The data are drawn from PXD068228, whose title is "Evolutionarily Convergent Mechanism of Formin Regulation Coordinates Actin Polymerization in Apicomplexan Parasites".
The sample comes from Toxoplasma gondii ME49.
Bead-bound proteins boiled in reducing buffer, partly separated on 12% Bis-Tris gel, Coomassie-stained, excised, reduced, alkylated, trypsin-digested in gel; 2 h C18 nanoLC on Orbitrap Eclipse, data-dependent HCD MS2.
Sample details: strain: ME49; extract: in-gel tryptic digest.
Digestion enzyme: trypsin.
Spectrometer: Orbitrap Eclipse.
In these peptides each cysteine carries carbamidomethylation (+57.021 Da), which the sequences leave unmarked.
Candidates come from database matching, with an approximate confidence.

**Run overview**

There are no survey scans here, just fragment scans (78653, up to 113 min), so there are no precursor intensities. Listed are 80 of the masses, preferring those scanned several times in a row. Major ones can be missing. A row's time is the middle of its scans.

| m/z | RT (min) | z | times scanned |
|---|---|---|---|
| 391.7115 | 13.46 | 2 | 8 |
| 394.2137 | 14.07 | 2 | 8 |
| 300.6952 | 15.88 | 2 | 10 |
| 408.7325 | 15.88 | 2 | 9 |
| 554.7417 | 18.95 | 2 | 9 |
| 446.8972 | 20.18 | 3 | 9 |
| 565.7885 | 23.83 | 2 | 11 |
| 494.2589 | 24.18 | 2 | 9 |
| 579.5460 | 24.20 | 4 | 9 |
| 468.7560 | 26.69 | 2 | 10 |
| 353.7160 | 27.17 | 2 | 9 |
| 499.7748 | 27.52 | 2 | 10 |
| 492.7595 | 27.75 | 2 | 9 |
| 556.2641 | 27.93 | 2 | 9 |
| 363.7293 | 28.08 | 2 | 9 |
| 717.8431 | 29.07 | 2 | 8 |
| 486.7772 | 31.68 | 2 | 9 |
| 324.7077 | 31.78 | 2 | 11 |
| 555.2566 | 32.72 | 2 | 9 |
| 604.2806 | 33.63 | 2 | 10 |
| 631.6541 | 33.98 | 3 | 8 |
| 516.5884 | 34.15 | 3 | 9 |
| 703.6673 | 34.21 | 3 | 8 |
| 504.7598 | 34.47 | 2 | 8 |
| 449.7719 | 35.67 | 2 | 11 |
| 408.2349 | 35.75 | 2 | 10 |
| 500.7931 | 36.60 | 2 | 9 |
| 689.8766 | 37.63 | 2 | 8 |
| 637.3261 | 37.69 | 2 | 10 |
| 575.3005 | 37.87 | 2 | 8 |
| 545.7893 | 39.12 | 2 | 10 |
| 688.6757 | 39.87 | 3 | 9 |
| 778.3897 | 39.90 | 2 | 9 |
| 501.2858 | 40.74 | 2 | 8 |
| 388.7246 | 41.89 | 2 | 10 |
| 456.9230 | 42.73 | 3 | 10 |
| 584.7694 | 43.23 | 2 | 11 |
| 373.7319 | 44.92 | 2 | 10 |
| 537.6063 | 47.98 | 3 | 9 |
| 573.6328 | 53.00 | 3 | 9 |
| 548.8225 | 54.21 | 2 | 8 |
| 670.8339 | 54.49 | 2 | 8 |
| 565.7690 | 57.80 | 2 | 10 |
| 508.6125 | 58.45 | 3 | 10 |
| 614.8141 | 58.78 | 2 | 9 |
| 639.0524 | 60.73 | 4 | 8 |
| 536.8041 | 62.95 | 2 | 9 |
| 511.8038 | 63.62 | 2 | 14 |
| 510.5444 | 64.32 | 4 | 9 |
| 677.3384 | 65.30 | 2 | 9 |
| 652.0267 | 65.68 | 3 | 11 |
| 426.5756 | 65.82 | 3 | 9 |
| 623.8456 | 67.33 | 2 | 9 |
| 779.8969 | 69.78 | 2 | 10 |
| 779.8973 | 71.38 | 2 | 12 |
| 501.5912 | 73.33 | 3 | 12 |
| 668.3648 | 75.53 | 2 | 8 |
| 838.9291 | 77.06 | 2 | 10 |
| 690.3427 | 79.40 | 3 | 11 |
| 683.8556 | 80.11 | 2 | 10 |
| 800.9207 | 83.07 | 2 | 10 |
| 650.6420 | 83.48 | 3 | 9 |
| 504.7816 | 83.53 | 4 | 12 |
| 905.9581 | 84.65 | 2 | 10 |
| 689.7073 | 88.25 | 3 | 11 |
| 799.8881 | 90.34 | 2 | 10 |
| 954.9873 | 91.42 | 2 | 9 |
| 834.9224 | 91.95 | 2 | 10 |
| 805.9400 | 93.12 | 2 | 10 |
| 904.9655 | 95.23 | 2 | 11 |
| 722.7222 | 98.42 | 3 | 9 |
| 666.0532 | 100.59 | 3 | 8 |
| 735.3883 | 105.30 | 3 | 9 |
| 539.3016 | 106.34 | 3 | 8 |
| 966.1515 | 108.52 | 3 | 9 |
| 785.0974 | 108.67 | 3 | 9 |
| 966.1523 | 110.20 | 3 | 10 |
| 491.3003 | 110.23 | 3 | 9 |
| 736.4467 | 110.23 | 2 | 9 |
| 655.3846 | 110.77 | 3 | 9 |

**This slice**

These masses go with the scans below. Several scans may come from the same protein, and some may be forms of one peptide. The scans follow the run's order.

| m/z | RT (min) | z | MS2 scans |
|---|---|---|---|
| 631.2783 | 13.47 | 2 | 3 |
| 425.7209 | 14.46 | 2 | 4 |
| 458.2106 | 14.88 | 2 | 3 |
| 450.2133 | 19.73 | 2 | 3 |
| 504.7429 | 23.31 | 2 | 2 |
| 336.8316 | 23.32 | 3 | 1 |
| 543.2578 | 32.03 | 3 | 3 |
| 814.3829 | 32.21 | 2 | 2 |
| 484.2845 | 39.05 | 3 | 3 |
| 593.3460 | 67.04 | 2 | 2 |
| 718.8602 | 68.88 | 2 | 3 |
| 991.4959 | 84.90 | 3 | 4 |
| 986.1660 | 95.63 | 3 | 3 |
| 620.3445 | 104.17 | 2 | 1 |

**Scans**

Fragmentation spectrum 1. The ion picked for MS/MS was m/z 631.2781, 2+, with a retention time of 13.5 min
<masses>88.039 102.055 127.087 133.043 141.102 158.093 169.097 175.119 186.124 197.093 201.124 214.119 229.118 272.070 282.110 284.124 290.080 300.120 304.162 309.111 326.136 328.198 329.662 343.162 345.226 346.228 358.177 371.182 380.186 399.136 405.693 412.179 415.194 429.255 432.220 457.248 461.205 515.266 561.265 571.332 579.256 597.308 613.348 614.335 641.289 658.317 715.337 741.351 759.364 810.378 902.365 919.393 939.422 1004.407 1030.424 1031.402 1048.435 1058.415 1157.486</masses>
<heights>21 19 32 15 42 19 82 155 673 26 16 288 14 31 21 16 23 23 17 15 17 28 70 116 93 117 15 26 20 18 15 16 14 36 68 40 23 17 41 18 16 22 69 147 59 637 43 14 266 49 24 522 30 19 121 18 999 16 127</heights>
Candidate peptides:
1) NVECTPEQER (very high, 99%)
Protein: Eukaryotic translation initiation factor 3 subunit C (TGME49_294620, S8GL66)
What each peak is: 102.055 [imm. E], 133.043 [imm. C(cam)], 158.093 [y1-NH3], 175.119 [y1], 186.124 [a2], 197.093 [b2-NH3], 201.124 [internal VE-CO], 214.119 [b2], 229.118 [internal VE], 272.070 [internal EC-H2O], 290.080 [internal EC], 304.162 [y2], 326.136 [b3-NH3], 329.662 [y5 2+], 343.162 [b3], 371.182 [y6-H2O 2+], 380.186 [y6 2+], 415.194 [y3-NH3], 432.220 [y3], 561.265 [y4], 641.289 [y5-NH3], 658.317 [y5], 741.351 [y6-H2O], 759.364 [y6], 902.365 [y7-NH3], 919.393 [y7], 1030.424 [y8-H2O], 1031.402 [y8-NH3], 1048.435 [y8]

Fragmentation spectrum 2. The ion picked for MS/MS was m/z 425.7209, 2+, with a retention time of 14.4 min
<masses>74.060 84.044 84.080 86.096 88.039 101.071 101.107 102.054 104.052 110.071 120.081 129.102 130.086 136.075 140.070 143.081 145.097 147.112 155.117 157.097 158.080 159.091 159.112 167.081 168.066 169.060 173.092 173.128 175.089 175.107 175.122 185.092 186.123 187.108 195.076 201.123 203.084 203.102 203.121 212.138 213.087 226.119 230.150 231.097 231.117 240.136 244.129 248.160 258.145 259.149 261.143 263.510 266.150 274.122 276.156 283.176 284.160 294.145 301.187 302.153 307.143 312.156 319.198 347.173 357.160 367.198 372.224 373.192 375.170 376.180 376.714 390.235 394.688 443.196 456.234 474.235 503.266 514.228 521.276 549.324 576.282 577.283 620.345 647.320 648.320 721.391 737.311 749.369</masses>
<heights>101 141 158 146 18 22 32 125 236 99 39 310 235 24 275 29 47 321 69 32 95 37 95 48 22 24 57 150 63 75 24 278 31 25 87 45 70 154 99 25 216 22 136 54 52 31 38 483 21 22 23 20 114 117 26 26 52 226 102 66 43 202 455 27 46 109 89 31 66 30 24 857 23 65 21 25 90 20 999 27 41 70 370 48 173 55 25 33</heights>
Candidate peptides:
1) ETVMAATK (very high, 99%)
Protein: Eukaryotic translation initiation factor 3 subunit C (TGME49_294620, S8GL66)
What each peak is: 74.060 [imm. T], 84.044 [imm. E-H2O], 84.080 [imm. K-NH3], 101.107 [imm. K], 102.054 [a1], 104.052 [imm. M], 129.102 [y1-H2O], 130.086 [y1-NH3], 143.081 [internal AA], 145.097 [internal AT-CO], 147.112 [y1], 173.092 [internal AT], 173.128 [internal TV-CO], 175.089 [internal MA-CO], 187.108 [y4-NH3 2+], 201.123 [internal TV], 203.084 [internal MA], 203.102 [a2], 203.121 [internal VM-CO], 213.087 [b2-H2O], 226.119 [internal AAT-H2O], 230.150 [y2-H2O], 231.097 [b2], 231.117 [internal VM], 244.129 [internal AAT], 248.160 [y2], 261.143 [y5 2+], 274.122 [internal MAA], 301.187 [y3-H2O], 302.153 [internal VMA], 312.156 [b3-H2O], 319.198 [y3], 372.224 [y4-H2O], 373.192 [internal VMAA], 375.170 [internal MAAT], 390.235 [y4], 443.196 [b4-H2O], 503.266 [y5-H2O], 514.228 [b5-H2O], 521.276 [y5], 620.345 [y6], 721.391 [y7]

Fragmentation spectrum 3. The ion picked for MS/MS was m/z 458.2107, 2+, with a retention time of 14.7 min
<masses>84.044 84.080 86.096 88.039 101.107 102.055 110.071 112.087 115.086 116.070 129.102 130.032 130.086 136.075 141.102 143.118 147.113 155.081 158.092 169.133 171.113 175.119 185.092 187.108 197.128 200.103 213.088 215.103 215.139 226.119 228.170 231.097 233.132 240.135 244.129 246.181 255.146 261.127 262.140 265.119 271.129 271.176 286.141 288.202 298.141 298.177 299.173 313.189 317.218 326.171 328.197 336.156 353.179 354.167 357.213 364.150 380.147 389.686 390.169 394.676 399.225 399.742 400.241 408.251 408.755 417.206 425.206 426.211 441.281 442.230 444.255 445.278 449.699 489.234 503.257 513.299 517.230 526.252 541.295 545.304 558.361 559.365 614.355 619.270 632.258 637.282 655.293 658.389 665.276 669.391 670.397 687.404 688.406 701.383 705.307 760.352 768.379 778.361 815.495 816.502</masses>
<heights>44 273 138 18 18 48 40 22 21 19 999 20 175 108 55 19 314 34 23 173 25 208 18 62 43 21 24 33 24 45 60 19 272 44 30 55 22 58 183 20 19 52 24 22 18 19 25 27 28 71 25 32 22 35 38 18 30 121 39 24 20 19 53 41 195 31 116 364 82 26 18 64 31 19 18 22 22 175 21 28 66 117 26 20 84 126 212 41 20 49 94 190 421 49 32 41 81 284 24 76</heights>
Candidate peptides:
1) M[+15.9949]LETYDK (very high, 99%)
Protein: Eukaryotic translation initiation factor 3 subunit C (TGME49_294620, S8GL66)
What each peak is: 84.044 [imm. E-H2O], 84.080 [imm. K-NH3], 86.096 [imm. L/I], 88.039 [imm. D], 101.107 [imm. K], 102.055 [imm. E], 129.102 [y1-H2O], 130.086 [y1-NH3], 136.075 [imm. Y], 147.113 [y1], 197.128 [b2-CH4SO], 233.132 [a2], 244.129 [y2-H2O], 261.127 [b2], 262.140 [y2], 326.171 [b3-CH4SO], 380.147 [internal TYD], 390.169 [b3], 425.206 [y3], 426.211 [precursor-CH4SO 2+], 449.699 [precursor-NH3 2+], 526.252 [y4], 637.282 [y5-H2O], 655.293 [y5], 705.307 [b6-CH4SO], 768.379 [y6]
Looks chimeric with: VKELGAAVK, charge 2, m/z 457.79; its peaks: 228.170 [b2], 246.181 [y2], 317.218 [y3], 357.213 [b3], 445.278 [y5], 558.361 [y6], 669.391 [b7], 687.404 [y7], 815.495 [y8]

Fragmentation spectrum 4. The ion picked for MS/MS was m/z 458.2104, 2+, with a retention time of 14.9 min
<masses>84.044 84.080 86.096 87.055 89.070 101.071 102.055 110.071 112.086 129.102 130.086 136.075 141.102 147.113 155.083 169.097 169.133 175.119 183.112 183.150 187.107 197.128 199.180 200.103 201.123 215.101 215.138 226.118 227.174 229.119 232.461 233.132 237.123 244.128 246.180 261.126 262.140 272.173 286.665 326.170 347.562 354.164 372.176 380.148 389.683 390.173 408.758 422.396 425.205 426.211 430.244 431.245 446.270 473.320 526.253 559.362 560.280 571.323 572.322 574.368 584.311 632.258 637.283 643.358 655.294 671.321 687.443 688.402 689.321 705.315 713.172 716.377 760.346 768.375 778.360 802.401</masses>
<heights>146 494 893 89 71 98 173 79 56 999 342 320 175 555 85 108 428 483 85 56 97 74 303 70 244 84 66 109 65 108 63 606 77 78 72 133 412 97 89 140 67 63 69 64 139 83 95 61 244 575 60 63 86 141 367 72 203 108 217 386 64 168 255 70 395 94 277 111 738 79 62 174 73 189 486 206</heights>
The same precursor as scan 3 and at about the same time. The peaks in common include scan 3's b2, b3, y1, y2, y3, y4, y5 and y6.
Candidate peptides:
1) M[+15.9949]LETYDK (very high, 99%)
Protein: Eukaryotic translation initiation factor 3 subunit C (TGME49_294620, S8GL66)
What each peak is: 84.044 [imm. E-H2O], 84.080 [imm. K-NH3], 86.096 [imm. L/I], 102.055 [imm. E], 129.102 [y1-H2O], 130.086 [y1-NH3], 136.075 [imm. Y], 147.113 [y1], 197.128 [b2-CH4SO], 233.132 [a2], 244.128 [y2-H2O], 261.126 [b2], 262.140 [y2], 326.170 [b3-CH4SO], 380.148 [internal TYD], 390.173 [b3], 425.205 [y3], 426.211 [precursor-CH4SO 2+], 526.253 [y4], 637.283 [y5-H2O], 655.294 [y5], 705.315 [b6-CH4SO], 768.375 [y6]

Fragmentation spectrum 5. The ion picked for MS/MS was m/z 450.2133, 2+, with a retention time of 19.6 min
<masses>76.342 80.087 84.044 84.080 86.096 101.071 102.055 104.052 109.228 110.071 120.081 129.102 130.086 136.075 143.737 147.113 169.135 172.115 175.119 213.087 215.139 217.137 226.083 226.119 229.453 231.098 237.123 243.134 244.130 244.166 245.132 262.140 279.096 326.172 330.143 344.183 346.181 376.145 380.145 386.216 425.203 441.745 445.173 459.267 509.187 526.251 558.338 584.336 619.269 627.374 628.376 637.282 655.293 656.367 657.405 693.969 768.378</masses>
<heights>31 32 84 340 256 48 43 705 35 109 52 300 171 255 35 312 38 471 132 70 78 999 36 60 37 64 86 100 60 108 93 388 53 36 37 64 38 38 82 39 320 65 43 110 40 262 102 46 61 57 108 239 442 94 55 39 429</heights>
Compared with scan 4, this peptide measures about 15.99 Da lighter. Recurring here: that scan's y1, y2, y3, y4, y5 and y6. Shifted by that mass: scan 4's b2 to 245.132.
Candidate peptides:
1) MLETYDK (very high, 99%)
Protein: Eukaryotic translation initiation factor 3 subunit C (TGME49_294620, S8GL66)
What each peak is: 84.044 [imm. E-H2O], 84.080 [imm. K-NH3], 86.096 [imm. L/I], 102.055 [imm. E], 104.052 [imm. M], 129.102 [y1-H2O], 130.086 [y1-NH3], 136.075 [imm. Y], 147.113 [y1], 213.087 [internal ET-H2O], 215.139 [internal LE-CO], 217.137 [a2], 231.098 [internal ET], 243.134 [internal LE], 244.130 [y2-H2O], 245.132 [b2], 262.140 [y2], 279.096 [internal YD], 326.172 [internal LET-H2O], 344.183 [internal LET], 346.181 [a3], 380.145 [internal TYD], 425.203 [y3], 509.187 [internal ETYD], 526.251 [y4], 637.282 [y5-H2O], 655.293 [y5], 768.378 [y6]

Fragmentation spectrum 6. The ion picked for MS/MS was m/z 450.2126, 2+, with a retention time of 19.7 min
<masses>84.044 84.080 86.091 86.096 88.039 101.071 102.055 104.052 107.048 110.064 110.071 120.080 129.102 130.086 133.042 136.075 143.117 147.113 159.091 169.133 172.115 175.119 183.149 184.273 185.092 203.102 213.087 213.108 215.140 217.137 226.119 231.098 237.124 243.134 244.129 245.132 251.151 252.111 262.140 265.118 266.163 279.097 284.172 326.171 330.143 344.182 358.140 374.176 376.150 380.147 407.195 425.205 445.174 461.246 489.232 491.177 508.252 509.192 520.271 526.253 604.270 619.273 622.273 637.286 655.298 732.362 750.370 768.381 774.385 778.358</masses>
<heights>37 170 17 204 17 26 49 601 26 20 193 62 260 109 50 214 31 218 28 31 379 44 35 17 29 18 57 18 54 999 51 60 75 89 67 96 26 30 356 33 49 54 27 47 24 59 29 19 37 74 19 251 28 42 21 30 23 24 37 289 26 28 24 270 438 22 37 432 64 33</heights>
The same precursor as scan 5 and at about the same time. Recurring here: scan 5's b2, y1, y2, y3, y4, y5 and y6.
Candidate peptides:
1) MLETYDK (very high, 99%)
Protein: Eukaryotic translation initiation factor 3 subunit C (TGME49_294620, S8GL66)
What each peak is: 84.044 [imm. E-H2O], 84.080 [imm. K-NH3], 86.096 [imm. L/I], 88.039 [imm. D], 102.055 [imm. E], 104.052 [imm. M], 129.102 [y1-H2O], 130.086 [y1-NH3], 136.075 [imm. Y], 147.113 [y1], 203.102 [internal ET-CO], 213.087 [internal ET-H2O], 215.140 [internal LE-CO], 217.137 [a2], 231.098 [internal ET], 237.124 [internal TY-CO], 243.134 [internal LE], 244.129 [y2-H2O], 245.132 [b2], 262.140 [y2], 265.118 [internal TY], 279.097 [internal YD], 326.171 [internal LET-H2O], 344.182 [internal LET], 374.176 [b3], 380.147 [internal TYD], 407.195 [y3-H2O], 425.205 [y3], 509.192 [internal ETYD], 526.253 [y4], 637.286 [y5-H2O], 655.298 [y5], 750.370 [y6-H2O], 768.381 [y6]

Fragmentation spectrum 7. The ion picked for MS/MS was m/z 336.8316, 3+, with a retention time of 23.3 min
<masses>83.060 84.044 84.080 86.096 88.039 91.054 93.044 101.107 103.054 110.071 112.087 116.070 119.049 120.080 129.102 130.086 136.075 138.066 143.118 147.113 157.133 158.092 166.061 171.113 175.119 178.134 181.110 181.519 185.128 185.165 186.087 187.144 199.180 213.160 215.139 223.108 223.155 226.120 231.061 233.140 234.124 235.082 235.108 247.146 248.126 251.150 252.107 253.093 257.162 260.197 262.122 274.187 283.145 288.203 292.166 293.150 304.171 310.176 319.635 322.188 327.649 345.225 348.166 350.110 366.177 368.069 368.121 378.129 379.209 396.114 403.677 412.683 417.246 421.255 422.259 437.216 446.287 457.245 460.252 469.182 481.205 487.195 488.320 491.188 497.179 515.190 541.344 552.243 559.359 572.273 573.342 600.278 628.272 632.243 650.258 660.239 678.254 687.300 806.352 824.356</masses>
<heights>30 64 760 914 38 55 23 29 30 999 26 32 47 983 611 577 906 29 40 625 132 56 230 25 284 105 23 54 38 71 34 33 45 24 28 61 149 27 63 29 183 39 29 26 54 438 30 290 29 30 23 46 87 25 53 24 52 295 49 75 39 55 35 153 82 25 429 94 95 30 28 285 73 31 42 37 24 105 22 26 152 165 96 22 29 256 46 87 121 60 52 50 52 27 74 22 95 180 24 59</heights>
Candidate peptides:
1) ALHDDFYK (very high, 99%)
Protein: Eukaryotic translation initiation factor 3 subunit C (TGME49_294620, S8GL66)
What each peak is: 84.080 [imm. K-NH3], 86.096 [imm. L/I], 88.039 [imm. D], 101.107 [imm. K], 110.071 [imm. H], 120.080 [imm. F], 129.102 [y1-H2O], 130.086 [y1-NH3], 136.075 [imm. Y], 147.113 [y1], 157.133 [a2], 185.128 [b2], 223.155 [internal LH-CO], 231.061 [internal DD], 251.150 [internal LH], 253.093 [internal HD], 292.166 [y2-H2O], 293.150 [y2-NH3], 310.176 [y2], 322.188 [b3], 366.177 [internal LHD], 368.121 [internal HDD], 378.129 [internal DDF], 403.677 [y6-H2O 2+], 412.683 [y6 2+], 437.216 [b4], 457.245 [y3], 481.205 [internal LHDD], 515.190 [internal HDDF], 552.243 [b5], 572.273 [y4], 687.300 [y5], 806.352 [y6-H2O], 824.356 [y6]

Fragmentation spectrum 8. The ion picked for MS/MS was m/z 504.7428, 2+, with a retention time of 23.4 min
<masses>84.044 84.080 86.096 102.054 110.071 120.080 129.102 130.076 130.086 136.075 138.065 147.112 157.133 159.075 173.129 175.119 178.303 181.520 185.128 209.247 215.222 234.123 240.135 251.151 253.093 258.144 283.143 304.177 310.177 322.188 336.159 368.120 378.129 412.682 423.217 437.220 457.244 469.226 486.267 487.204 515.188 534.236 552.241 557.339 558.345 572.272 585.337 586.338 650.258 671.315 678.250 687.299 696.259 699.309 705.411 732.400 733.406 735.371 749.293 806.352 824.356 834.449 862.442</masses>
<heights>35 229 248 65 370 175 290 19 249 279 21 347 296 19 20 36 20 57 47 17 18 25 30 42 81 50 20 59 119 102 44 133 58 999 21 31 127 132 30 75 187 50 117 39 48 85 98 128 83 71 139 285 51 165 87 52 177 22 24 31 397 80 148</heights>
The same neutral mass as scan 7, in a different charge state and at about the same time. Shared peaks include that scan's b5, y1, y2, y3, y4, y5, y6 and y6 2+.
Candidate peptides:
1) ALHDDFYK (very high, 99%)
Protein: Eukaryotic translation initiation factor 3 subunit C (TGME49_294620, S8GL66)
What each peak is: 84.080 [imm. K-NH3], 86.096 [imm. L/I], 110.071 [imm. H], 120.080 [imm. F], 129.102 [y1-H2O], 130.086 [y1-NH3], 136.075 [imm. Y], 147.112 [y1], 157.133 [a2], 185.128 [b2], 251.151 [internal LH], 253.093 [internal HD], 304.177 [b3-H2O], 310.177 [y2], 322.188 [b3], 368.120 [internal HDD], 378.129 [internal DDF], 412.682 [y6 2+], 457.244 [y3], 469.226 [y7 2+], 515.188 [internal HDDF], 534.236 [b5-H2O], 552.241 [b5], 572.272 [y4], 671.315 [a6], 687.299 [y5], 699.309 [b6], 806.352 [y6-H2O], 824.356 [y6]

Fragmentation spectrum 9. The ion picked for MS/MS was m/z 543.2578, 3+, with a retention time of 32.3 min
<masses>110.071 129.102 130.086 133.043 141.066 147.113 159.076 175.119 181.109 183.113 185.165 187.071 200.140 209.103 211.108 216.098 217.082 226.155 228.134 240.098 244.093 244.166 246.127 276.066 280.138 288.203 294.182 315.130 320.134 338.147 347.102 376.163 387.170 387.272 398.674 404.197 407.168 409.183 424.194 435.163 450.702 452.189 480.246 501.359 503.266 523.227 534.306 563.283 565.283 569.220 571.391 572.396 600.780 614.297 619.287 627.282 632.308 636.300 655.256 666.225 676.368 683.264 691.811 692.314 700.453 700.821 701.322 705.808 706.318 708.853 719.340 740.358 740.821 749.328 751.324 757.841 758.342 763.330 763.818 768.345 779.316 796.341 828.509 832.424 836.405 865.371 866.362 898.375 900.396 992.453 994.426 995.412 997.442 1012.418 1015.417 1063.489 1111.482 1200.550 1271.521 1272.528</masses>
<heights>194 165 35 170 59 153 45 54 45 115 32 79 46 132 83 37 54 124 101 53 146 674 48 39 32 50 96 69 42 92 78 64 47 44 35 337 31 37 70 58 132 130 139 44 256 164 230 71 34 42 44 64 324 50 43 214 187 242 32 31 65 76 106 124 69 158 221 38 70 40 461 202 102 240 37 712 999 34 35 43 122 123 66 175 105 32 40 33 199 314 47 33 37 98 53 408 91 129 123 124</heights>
Candidate peptides:
1) INEAHACLSEVCPK (very high, 99%)
Protein: Eukaryotic translation initiation factor 3 subunit C (TGME49_294620, S8GL66)
What each peak is: 110.071 [imm. H], 129.102 [y1-H2O], 130.086 [y1-NH3], 133.043 [imm. C(cam)], 147.113 [y1], 181.109 [internal AH-CO], 200.140 [a2], 209.103 [internal AH], 211.108 [b2-NH3], 216.098 [internal NE-CO], 217.082 [internal SE], 226.155 [y2-H2O], 228.134 [b2], 244.093 [internal NE], 244.166 [y2], 315.130 [internal NEA], 320.134 [internal EAH-H2O], 338.147 [internal EAH], 387.170 [y3-NH3], 398.674 [b7 2+], 404.197 [y3], 409.183 [internal EAHA], 452.189 [internal NEAH], 503.266 [y4], 600.780 [y10 2+], 614.297 [y5-H2O], 619.287 [b6-NH3], 632.308 [y5], 691.811 [y12-H2O 2+], 692.314 [y12-H2O 2+ M+1], 700.821 [y12 2+], 701.322 [y12 2+ M+1], 719.340 [y6], 749.328 [y13-NH3 2+], 757.841 [y13 2+], 758.342 [y13 2+ M+1], 768.345 [a7], 779.316 [b7-NH3], 796.341 [b7], 832.424 [y7], 992.453 [y8], 1063.489 [y9], 1200.550 [y10]

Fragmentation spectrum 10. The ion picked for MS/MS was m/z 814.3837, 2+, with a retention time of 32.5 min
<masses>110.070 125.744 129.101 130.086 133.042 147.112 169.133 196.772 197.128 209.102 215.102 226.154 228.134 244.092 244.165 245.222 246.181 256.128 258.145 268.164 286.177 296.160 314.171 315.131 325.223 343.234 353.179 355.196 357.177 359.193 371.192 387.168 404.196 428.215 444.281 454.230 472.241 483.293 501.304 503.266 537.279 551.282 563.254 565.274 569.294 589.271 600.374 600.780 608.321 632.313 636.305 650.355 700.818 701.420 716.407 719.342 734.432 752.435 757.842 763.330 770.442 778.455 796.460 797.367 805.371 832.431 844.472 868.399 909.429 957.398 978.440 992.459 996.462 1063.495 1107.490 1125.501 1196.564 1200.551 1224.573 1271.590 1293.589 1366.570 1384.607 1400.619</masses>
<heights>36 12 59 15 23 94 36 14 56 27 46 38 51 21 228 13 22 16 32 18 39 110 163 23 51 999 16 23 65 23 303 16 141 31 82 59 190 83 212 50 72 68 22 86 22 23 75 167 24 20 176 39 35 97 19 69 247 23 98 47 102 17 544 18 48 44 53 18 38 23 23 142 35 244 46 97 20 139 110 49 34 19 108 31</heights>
The same neutral mass as scan 9, in a different charge state and at about the same time. The peaks in common include that scan's y6, y7, y8, y9, y10, y10 2+, y12 2+ and y13 2+.
Candidate peptides:
1) INEAHACLSEVCPK (very high, 99%)
Protein: Eukaryotic translation initiation factor 3 subunit C (TGME49_294620, S8GL66)
What each peak is: 110.070 [imm. H], 129.101 [y1-H2O], 130.086 [y1-NH3], 133.042 [imm. C(cam)], 147.112 [y1], 226.154 [y2-H2O], 228.134 [b2], 244.165 [y2], 315.131 [internal NEA], 357.177 [b3], 387.168 [y3-NH3], 404.196 [y3], 428.215 [b4], 503.266 [y4], 537.279 [a5], 563.254 [b10 2+], 565.274 [b5], 600.780 [y10 2+], 608.321 [a6], 632.313 [y5], 636.305 [b6], 700.818 [y12 2+], 719.342 [y6], 757.842 [y13 2+], 805.371 [precursor-H2O 2+], 832.431 [y7], 909.429 [b8], 978.440 [b9-H2O], 992.459 [y8], 996.462 [b9], 1063.495 [y9], 1107.490 [b10-H2O], 1125.501 [b10], 1200.551 [y10], 1224.573 [b11], 1271.590 [y11], 1384.607 [b12], 1400.619 [y12]

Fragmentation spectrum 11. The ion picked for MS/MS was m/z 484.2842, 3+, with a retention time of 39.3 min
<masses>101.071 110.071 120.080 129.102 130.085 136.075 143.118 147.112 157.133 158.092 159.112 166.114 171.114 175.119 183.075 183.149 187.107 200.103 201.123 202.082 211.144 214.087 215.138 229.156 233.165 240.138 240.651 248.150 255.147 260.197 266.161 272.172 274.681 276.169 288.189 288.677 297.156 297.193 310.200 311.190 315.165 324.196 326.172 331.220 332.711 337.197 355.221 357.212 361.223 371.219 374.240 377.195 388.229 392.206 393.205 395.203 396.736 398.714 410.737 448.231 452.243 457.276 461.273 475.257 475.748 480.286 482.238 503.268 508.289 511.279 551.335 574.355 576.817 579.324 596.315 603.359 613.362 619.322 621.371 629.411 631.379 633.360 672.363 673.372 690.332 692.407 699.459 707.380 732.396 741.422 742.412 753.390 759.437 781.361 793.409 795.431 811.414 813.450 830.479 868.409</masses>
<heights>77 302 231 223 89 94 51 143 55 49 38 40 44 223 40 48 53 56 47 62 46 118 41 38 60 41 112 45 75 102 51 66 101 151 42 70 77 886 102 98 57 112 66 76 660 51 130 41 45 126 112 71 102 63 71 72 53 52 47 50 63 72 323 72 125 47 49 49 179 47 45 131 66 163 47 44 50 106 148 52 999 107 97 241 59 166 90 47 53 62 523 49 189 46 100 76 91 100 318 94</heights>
Candidate peptides:
1) HKELLAQGLSNLK (very high, 99%)
Protein: Eukaryotic translation initiation factor 3 subunit C (TGME49_294620, S8GL66)
What each peak is: 101.071 [imm. Q], 110.071 [imm. H], 129.102 [y1-H2O], 130.085 [y1-NH3], 147.112 [y1], 248.150 [b2-H2O], 260.197 [y2], 266.161 [b2], 297.156 [internal LSN-H2O], 311.190 [b5 2+], 315.165 [internal LSN], 357.212 [y3-NH3], 371.219 [y7-H2O 2+], 374.240 [y3], 377.195 [b3-H2O], 395.203 [b3], 410.737 [b7 2+], 461.273 [y4], 508.289 [b4], 574.355 [y5], 603.359 [b5-H2O], 613.362 [y6-H2O], 621.371 [b5], 631.379 [y6], 692.407 [b6], 741.422 [y7-H2O], 742.412 [y7-NH3], 759.437 [y7], 813.450 [y8-NH3], 830.479 [y8]

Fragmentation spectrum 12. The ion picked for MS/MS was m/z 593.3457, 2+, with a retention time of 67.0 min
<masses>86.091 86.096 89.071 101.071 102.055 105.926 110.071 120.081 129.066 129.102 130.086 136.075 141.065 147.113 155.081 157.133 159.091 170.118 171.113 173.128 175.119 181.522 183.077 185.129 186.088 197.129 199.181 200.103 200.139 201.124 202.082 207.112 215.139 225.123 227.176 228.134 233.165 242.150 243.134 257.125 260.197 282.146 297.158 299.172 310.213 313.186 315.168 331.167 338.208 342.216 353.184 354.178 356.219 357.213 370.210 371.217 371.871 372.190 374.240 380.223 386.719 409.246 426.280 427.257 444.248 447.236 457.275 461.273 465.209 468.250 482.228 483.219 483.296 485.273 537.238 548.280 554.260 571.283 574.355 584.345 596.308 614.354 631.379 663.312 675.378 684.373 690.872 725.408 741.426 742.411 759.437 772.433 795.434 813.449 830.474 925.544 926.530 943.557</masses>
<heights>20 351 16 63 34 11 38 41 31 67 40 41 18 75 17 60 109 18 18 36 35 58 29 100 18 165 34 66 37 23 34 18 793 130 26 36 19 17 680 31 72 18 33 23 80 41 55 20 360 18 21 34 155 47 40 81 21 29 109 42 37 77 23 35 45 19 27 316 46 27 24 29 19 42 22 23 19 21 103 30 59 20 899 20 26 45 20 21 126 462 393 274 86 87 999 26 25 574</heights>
Relative to scan 11, this peptide measures about 265.15 Da lighter. Recurring here: that scan's y1, y2, y3, y4, y5, y6, y7 and y8. Shifted by that mass: scan 11's b4 to 243.134 (b2 here), b5 to 356.219 (b3 here), b6 to 427.257 (b4 here).
Candidate peptides:
1) ELLAQGLSNLK (very high, 99%)
Protein: Eukaryotic translation initiation factor 3 subunit C (TGME49_294620, S8GL66)
What each peak is: 86.096 [imm. L/I], 101.071 [imm. Q], 102.055 [a1], 129.102 [y1-H2O], 130.086 [y1-NH3], 147.113 [y1], 157.133 [internal LA-CO], 171.113 [internal GL], 173.128 [internal LS-CO], 185.129 [internal LA], 186.088 [internal QG], 199.181 [internal LL-CO], 200.103 [internal AQ], 200.139 [internal NL-CO], 201.124 [internal LS], 202.082 [internal SN], 215.139 [a2], 225.123 [b2-H2O], 227.176 [internal LL], 228.134 [internal NL], 243.134 [b2], 257.125 [internal AQG], 260.197 [y2], 297.158 [internal LSN-H2O], 299.172 [internal QGL], 313.186 [internal LAQ], 315.168 [internal LSN], 338.208 [b3-H2O], 356.219 [b3], 357.213 [y3-NH3], 370.210 [internal LAQG], 371.217 [y7-H2O 2+], 372.190 [internal GLSN], 374.240 [y3], 380.223 [y7 2+], 409.246 [b4-H2O], 427.257 [b4], 444.248 [y4-NH3], 461.273 [y4], 574.355 [y5], 584.345 [precursor-H2O 2+], 614.354 [y6-NH3], 631.379 [y6], 741.426 [y7-H2O], 742.411 [y7-NH3], 759.437 [y7], 813.449 [y8-NH3], 830.474 [y8], 925.544 [y9-H2O], 926.530 [y9-NH3], 943.557 [y9]

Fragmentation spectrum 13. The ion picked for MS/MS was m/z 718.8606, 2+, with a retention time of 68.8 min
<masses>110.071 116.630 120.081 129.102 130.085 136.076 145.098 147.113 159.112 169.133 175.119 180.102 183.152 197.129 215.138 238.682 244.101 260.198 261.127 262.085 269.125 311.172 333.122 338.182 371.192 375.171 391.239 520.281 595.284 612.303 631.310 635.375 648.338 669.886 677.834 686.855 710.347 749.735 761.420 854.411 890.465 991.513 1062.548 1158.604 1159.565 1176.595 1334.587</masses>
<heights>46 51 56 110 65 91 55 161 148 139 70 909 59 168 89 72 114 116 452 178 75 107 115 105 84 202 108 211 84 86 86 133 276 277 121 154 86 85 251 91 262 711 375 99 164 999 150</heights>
Candidate peptides:
1) LM[+15.9949]NATEIQEMLK (very high, 99%)
Protein: Eukaryotic translation initiation factor 3 subunit C (TGME49_294620, S8GL66)
What each peak is: 129.102 [y1-H2O], 130.085 [y1-NH3], 147.113 [y1], 197.129 [b2-CH4SO], 260.198 [y2], 261.127 [b2], 262.085 [internal M[+15.9949]N], 311.172 [b3-CH4SO], 333.122 [internal M[+15.9949]NA], 371.192 [internal EIQ], 375.171 [b3], 391.239 [y3], 520.281 [y4], 612.303 [b6-CH4SO], 631.310 [y5-NH3], 648.338 [y5], 710.347 [precursor-NH3 2+], 761.420 [y6], 890.465 [y7], 991.513 [y8], 1062.548 [y9], 1159.565 [y10-NH3], 1176.595 [y10]

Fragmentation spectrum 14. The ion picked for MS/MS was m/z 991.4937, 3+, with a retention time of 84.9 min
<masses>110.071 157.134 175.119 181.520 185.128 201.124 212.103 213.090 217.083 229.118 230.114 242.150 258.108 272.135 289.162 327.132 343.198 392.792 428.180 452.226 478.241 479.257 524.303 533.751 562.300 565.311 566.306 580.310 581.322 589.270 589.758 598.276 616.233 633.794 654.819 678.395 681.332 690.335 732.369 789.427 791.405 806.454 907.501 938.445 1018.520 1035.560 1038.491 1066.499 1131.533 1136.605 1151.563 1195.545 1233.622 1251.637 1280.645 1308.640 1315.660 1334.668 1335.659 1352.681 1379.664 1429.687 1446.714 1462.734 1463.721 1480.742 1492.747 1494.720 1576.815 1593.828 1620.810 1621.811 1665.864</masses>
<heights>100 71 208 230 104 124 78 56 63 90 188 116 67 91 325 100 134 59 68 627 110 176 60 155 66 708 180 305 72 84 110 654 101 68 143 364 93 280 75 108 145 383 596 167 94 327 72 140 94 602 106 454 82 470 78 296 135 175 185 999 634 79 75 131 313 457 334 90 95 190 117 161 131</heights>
Candidate peptides:
1) DLLHTPNM[+15.9949]QELALQTDTQTQILYNR (very high, 99%)
Protein: Eukaryotic translation initiation factor 3 subunit C (TGME49_294620, S8GL66)
What each peak is: 110.071 [imm. H], 157.134 [internal LA-CO], 175.119 [y1], 185.128 [internal LA], 201.124 [a2], 212.103 [internal PN], 217.083 [internal TD], 229.118 [b2], 230.114 [internal QT], 242.150 [internal LQ], 258.108 [internal QE], 272.135 [y2-NH3], 289.162 [y2], 343.198 [internal LQT], 452.226 [y3], 479.257 [b4], 533.751 [b9 2+], 562.300 [b5-H2O], 565.311 [y4], 580.310 [b5], 589.270 [b10-H2O 2+], 589.758 [b10-NH3 2+], 598.276 [b10 2+], 654.819 [b11 2+], 678.395 [y5], 681.332 [b12-H2O 2+], 690.335 [b12 2+], 789.427 [y6-NH3], 791.405 [b7], 806.454 [y6], 907.501 [y7], 938.445 [b8], 1035.560 [y8], 1066.499 [b9], 1136.605 [y9], 1195.545 [b10], 1233.622 [y10-H2O], 1251.637 [y10], 1308.640 [b11], 1315.660 [b12-CH4SO], 1334.668 [y11-H2O], 1335.659 [y11-NH3], 1352.681 [y11], 1379.664 [b12], 1462.734 [y12-H2O], 1463.721 [y12-NH3], 1480.742 [y12], 1492.747 [b13], 1593.828 [y13], 1620.810 [b14], 1621.811 [b14 M+1]

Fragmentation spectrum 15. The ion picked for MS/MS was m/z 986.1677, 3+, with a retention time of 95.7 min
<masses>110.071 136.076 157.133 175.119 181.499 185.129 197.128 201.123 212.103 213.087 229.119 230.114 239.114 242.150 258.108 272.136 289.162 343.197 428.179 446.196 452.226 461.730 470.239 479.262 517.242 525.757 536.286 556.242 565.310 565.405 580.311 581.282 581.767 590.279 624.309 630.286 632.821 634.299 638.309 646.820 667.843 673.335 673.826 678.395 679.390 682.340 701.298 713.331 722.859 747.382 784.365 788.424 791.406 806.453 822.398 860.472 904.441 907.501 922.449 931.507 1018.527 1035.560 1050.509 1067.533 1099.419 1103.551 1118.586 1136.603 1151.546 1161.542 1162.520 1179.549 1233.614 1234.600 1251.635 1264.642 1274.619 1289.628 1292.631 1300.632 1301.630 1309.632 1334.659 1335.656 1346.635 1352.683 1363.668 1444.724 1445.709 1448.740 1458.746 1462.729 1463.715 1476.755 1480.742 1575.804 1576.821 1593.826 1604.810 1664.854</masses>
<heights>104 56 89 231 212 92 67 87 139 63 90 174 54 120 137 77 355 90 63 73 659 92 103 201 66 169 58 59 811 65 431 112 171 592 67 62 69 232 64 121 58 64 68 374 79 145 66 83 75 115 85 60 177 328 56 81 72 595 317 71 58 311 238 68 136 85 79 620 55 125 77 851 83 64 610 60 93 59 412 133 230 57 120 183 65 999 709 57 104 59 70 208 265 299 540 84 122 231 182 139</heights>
Against scan 14, this peptide measures about 15.98 Da lighter. The peaks in common include that scan's y6, y7, y8, y9, y10, y11, y12 and y13. Shifted by that mass, divided by the ion's charge: scan 14's b8 to 922.449, b9 to 1050.509, b9 2+ to 525.757, b10 to 1179.549, b10 2+ to 590.279.
Candidate peptides:
1) DLLHTPNMQELALQTDTQTQILYNR (very high, 99%)
Protein: Eukaryotic translation initiation factor 3 subunit C (TGME49_294620, S8GL66)
What each peak is: 110.071 [imm. H], 136.076 [imm. Y], 157.133 [internal LA-CO], 175.119 [y1], 185.129 [internal LA], 201.123 [a2], 212.103 [internal PN], 229.119 [b2], 230.114 [internal QT], 239.114 [internal HT], 242.150 [internal LQ], 272.136 [y2-NH3], 289.162 [y2], 343.197 [internal LQT], 452.226 [y3], 461.730 [b8 2+], 479.262 [b4], 517.242 [b9-NH3 2+], 525.757 [b9 2+], 565.310 [y4], 580.311 [b5], 581.767 [b10-NH3 2+], 590.279 [b10 2+], 638.309 [b11-NH3 2+], 646.820 [b11 2+], 667.843 [y11-H2O 2+], 673.335 [b12-H2O 2+], 673.826 [b12-NH3 2+], 678.395 [y5], 682.340 [b12 2+], 713.331 [internal PNMQEL], 791.406 [b7], 806.453 [y6], 904.441 [b8-H2O], 907.501 [y7], 922.449 [b8], 1018.527 [y8-NH3], 1035.560 [y8], 1050.509 [b9], 1136.603 [y9], 1151.546 [a10], 1161.542 [b10-H2O], 1162.520 [b10-NH3], 1179.549 [b10], 1233.614 [y10-H2O], 1234.600 [y10-NH3], 1251.635 [y10], 1264.642 [a11], 1274.619 [b11-H2O], 1292.631 [b11], 1334.659 [b23 2+], 1335.656 [y11-NH3], 1346.635 [b12-NH3], 1352.683 [y11], 1363.668 [b12], 1458.746 [b13-H2O], 1462.729 [y12-H2O], 1463.715 [y12-NH3], 1476.755 [b13], 1480.742 [y12], 1575.804 [y13-H2O], 1576.821 [a14], 1593.826 [y13], 1604.810 [b14], 1664.854 [y14]
Looks chimeric with: GEAGGFCSDAFPVISSSDAGDALLGCQAAK, charge 3, m/z 986.78; its peaks: 258.108 [b3], 634.299 [y6], 747.382 [y7], 860.472 [y8], 931.507 [y9], 1099.419 [b11], 1103.551 [y11]

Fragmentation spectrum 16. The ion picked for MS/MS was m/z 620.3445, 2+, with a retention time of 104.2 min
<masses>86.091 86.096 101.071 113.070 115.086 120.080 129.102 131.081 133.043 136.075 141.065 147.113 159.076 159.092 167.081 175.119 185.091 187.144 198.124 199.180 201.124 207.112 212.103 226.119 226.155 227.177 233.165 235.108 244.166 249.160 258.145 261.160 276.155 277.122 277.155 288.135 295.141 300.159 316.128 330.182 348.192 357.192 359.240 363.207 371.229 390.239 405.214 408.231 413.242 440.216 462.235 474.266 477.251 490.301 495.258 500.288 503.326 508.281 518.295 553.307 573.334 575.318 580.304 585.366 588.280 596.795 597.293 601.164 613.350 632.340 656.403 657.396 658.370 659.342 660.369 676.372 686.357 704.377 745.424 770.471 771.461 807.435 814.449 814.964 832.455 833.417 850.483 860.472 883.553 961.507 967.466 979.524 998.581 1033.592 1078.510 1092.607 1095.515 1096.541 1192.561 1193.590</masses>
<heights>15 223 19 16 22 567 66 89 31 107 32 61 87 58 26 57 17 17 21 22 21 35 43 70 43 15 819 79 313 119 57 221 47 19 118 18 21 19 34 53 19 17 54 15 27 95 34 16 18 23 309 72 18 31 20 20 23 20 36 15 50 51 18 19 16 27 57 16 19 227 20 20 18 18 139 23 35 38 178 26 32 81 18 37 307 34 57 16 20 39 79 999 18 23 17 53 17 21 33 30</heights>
Candidate peptides:
1) FIFSLGIWEK (very high, 99%)
Protein: Eukaryotic translation initiation factor 3 subunit C (TGME49_294620, S8GL66)
What each peak is: 86.096 [imm. L/I], 120.080 [imm. F], 129.102 [y1-H2O], 147.113 [y1], 159.092 [imm. W], 201.124 [internal SL], 207.112 [internal FS-CO], 233.165 [a2], 235.108 [internal FS], 258.145 [y2-H2O], 261.160 [b2], 276.155 [y2], 288.135 [internal WE-CO], 316.128 [internal WE], 330.182 [internal IFS-H2O], 348.192 [internal IFS], 357.192 [internal GIW], 371.229 [internal SLGI], 405.214 [internal FSLG], 408.231 [b3], 462.235 [y3], 477.251 [b4-H2O], 495.258 [b4], 575.318 [y4], 632.340 [y5], 745.424 [y6], 814.449 [y7-H2O], 832.455 [y7], 961.507 [y8-H2O], 979.524 [y8], 1092.607 [y9]
Looks chimeric with: LYLLYPQCFSVDLAR, charge 3, m/z 619.99; its peaks: 175.119 [y1], 277.155 [b2], 359.240 [y3], 390.239 [b3], 474.266 [y4], 503.326 [b4], 573.334 [y5], 660.369 [y6], 807.435 [y7], 967.466 [y8]

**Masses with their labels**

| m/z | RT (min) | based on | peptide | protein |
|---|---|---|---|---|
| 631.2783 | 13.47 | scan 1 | NVECTPEQER | Eukaryotic translation initiation factor 3 subunit C (S8GL66) |
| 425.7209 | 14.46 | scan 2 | ETVMAATK | Eukaryotic translation initiation factor 3 subunit C (S8GL66) |
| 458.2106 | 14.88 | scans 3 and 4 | M[+15.9949]LETYDK | Eukaryotic translation initiation factor 3 subunit C (S8GL66) |
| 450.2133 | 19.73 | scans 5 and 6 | MLETYDK | Eukaryotic translation initiation factor 3 subunit C (S8GL66) |
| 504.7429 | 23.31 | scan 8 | ALHDDFYK | Eukaryotic translation initiation factor 3 subunit C (S8GL66) |
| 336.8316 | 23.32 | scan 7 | ALHDDFYK | Eukaryotic translation initiation factor 3 subunit C (S8GL66) |
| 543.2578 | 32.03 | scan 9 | INEAHACLSEVCPK | Eukaryotic translation initiation factor 3 subunit C (S8GL66) |
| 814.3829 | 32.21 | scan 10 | INEAHACLSEVCPK | Eukaryotic translation initiation factor 3 subunit C (S8GL66) |
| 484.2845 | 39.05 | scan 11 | HKELLAQGLSNLK | Eukaryotic translation initiation factor 3 subunit C (S8GL66) |
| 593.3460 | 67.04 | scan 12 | ELLAQGLSNLK | Eukaryotic translation initiation factor 3 subunit C (S8GL66) |
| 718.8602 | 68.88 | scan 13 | LM[+15.9949]NATEIQEMLK | Eukaryotic translation initiation factor 3 subunit C (S8GL66) |
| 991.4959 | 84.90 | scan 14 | DLLHTPNM[+15.9949]QELALQTDTQTQILYNR | Eukaryotic translation initiation factor 3 subunit C (S8GL66) |
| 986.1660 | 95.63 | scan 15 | DLLHTPNMQELALQTDTQTQILYNR | Eukaryotic translation initiation factor 3 subunit C (S8GL66) |
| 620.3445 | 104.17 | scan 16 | FIFSLGIWEK | Eukaryotic translation initiation factor 3 subunit C (S8GL66) |

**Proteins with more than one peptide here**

- Scans 1, 2, 3, 4, 5, 6, 7, 8, 9, 10, 11, 12, 13, 14, 15 and 16: 10 peptides of Eukaryotic translation initiation factor 3 subunit C (TGME49_294620, S8GL66). These scans cover residues 577-584, 587-611, 626-662, 715-721, 733-740 and 753-774 of its 971 residues.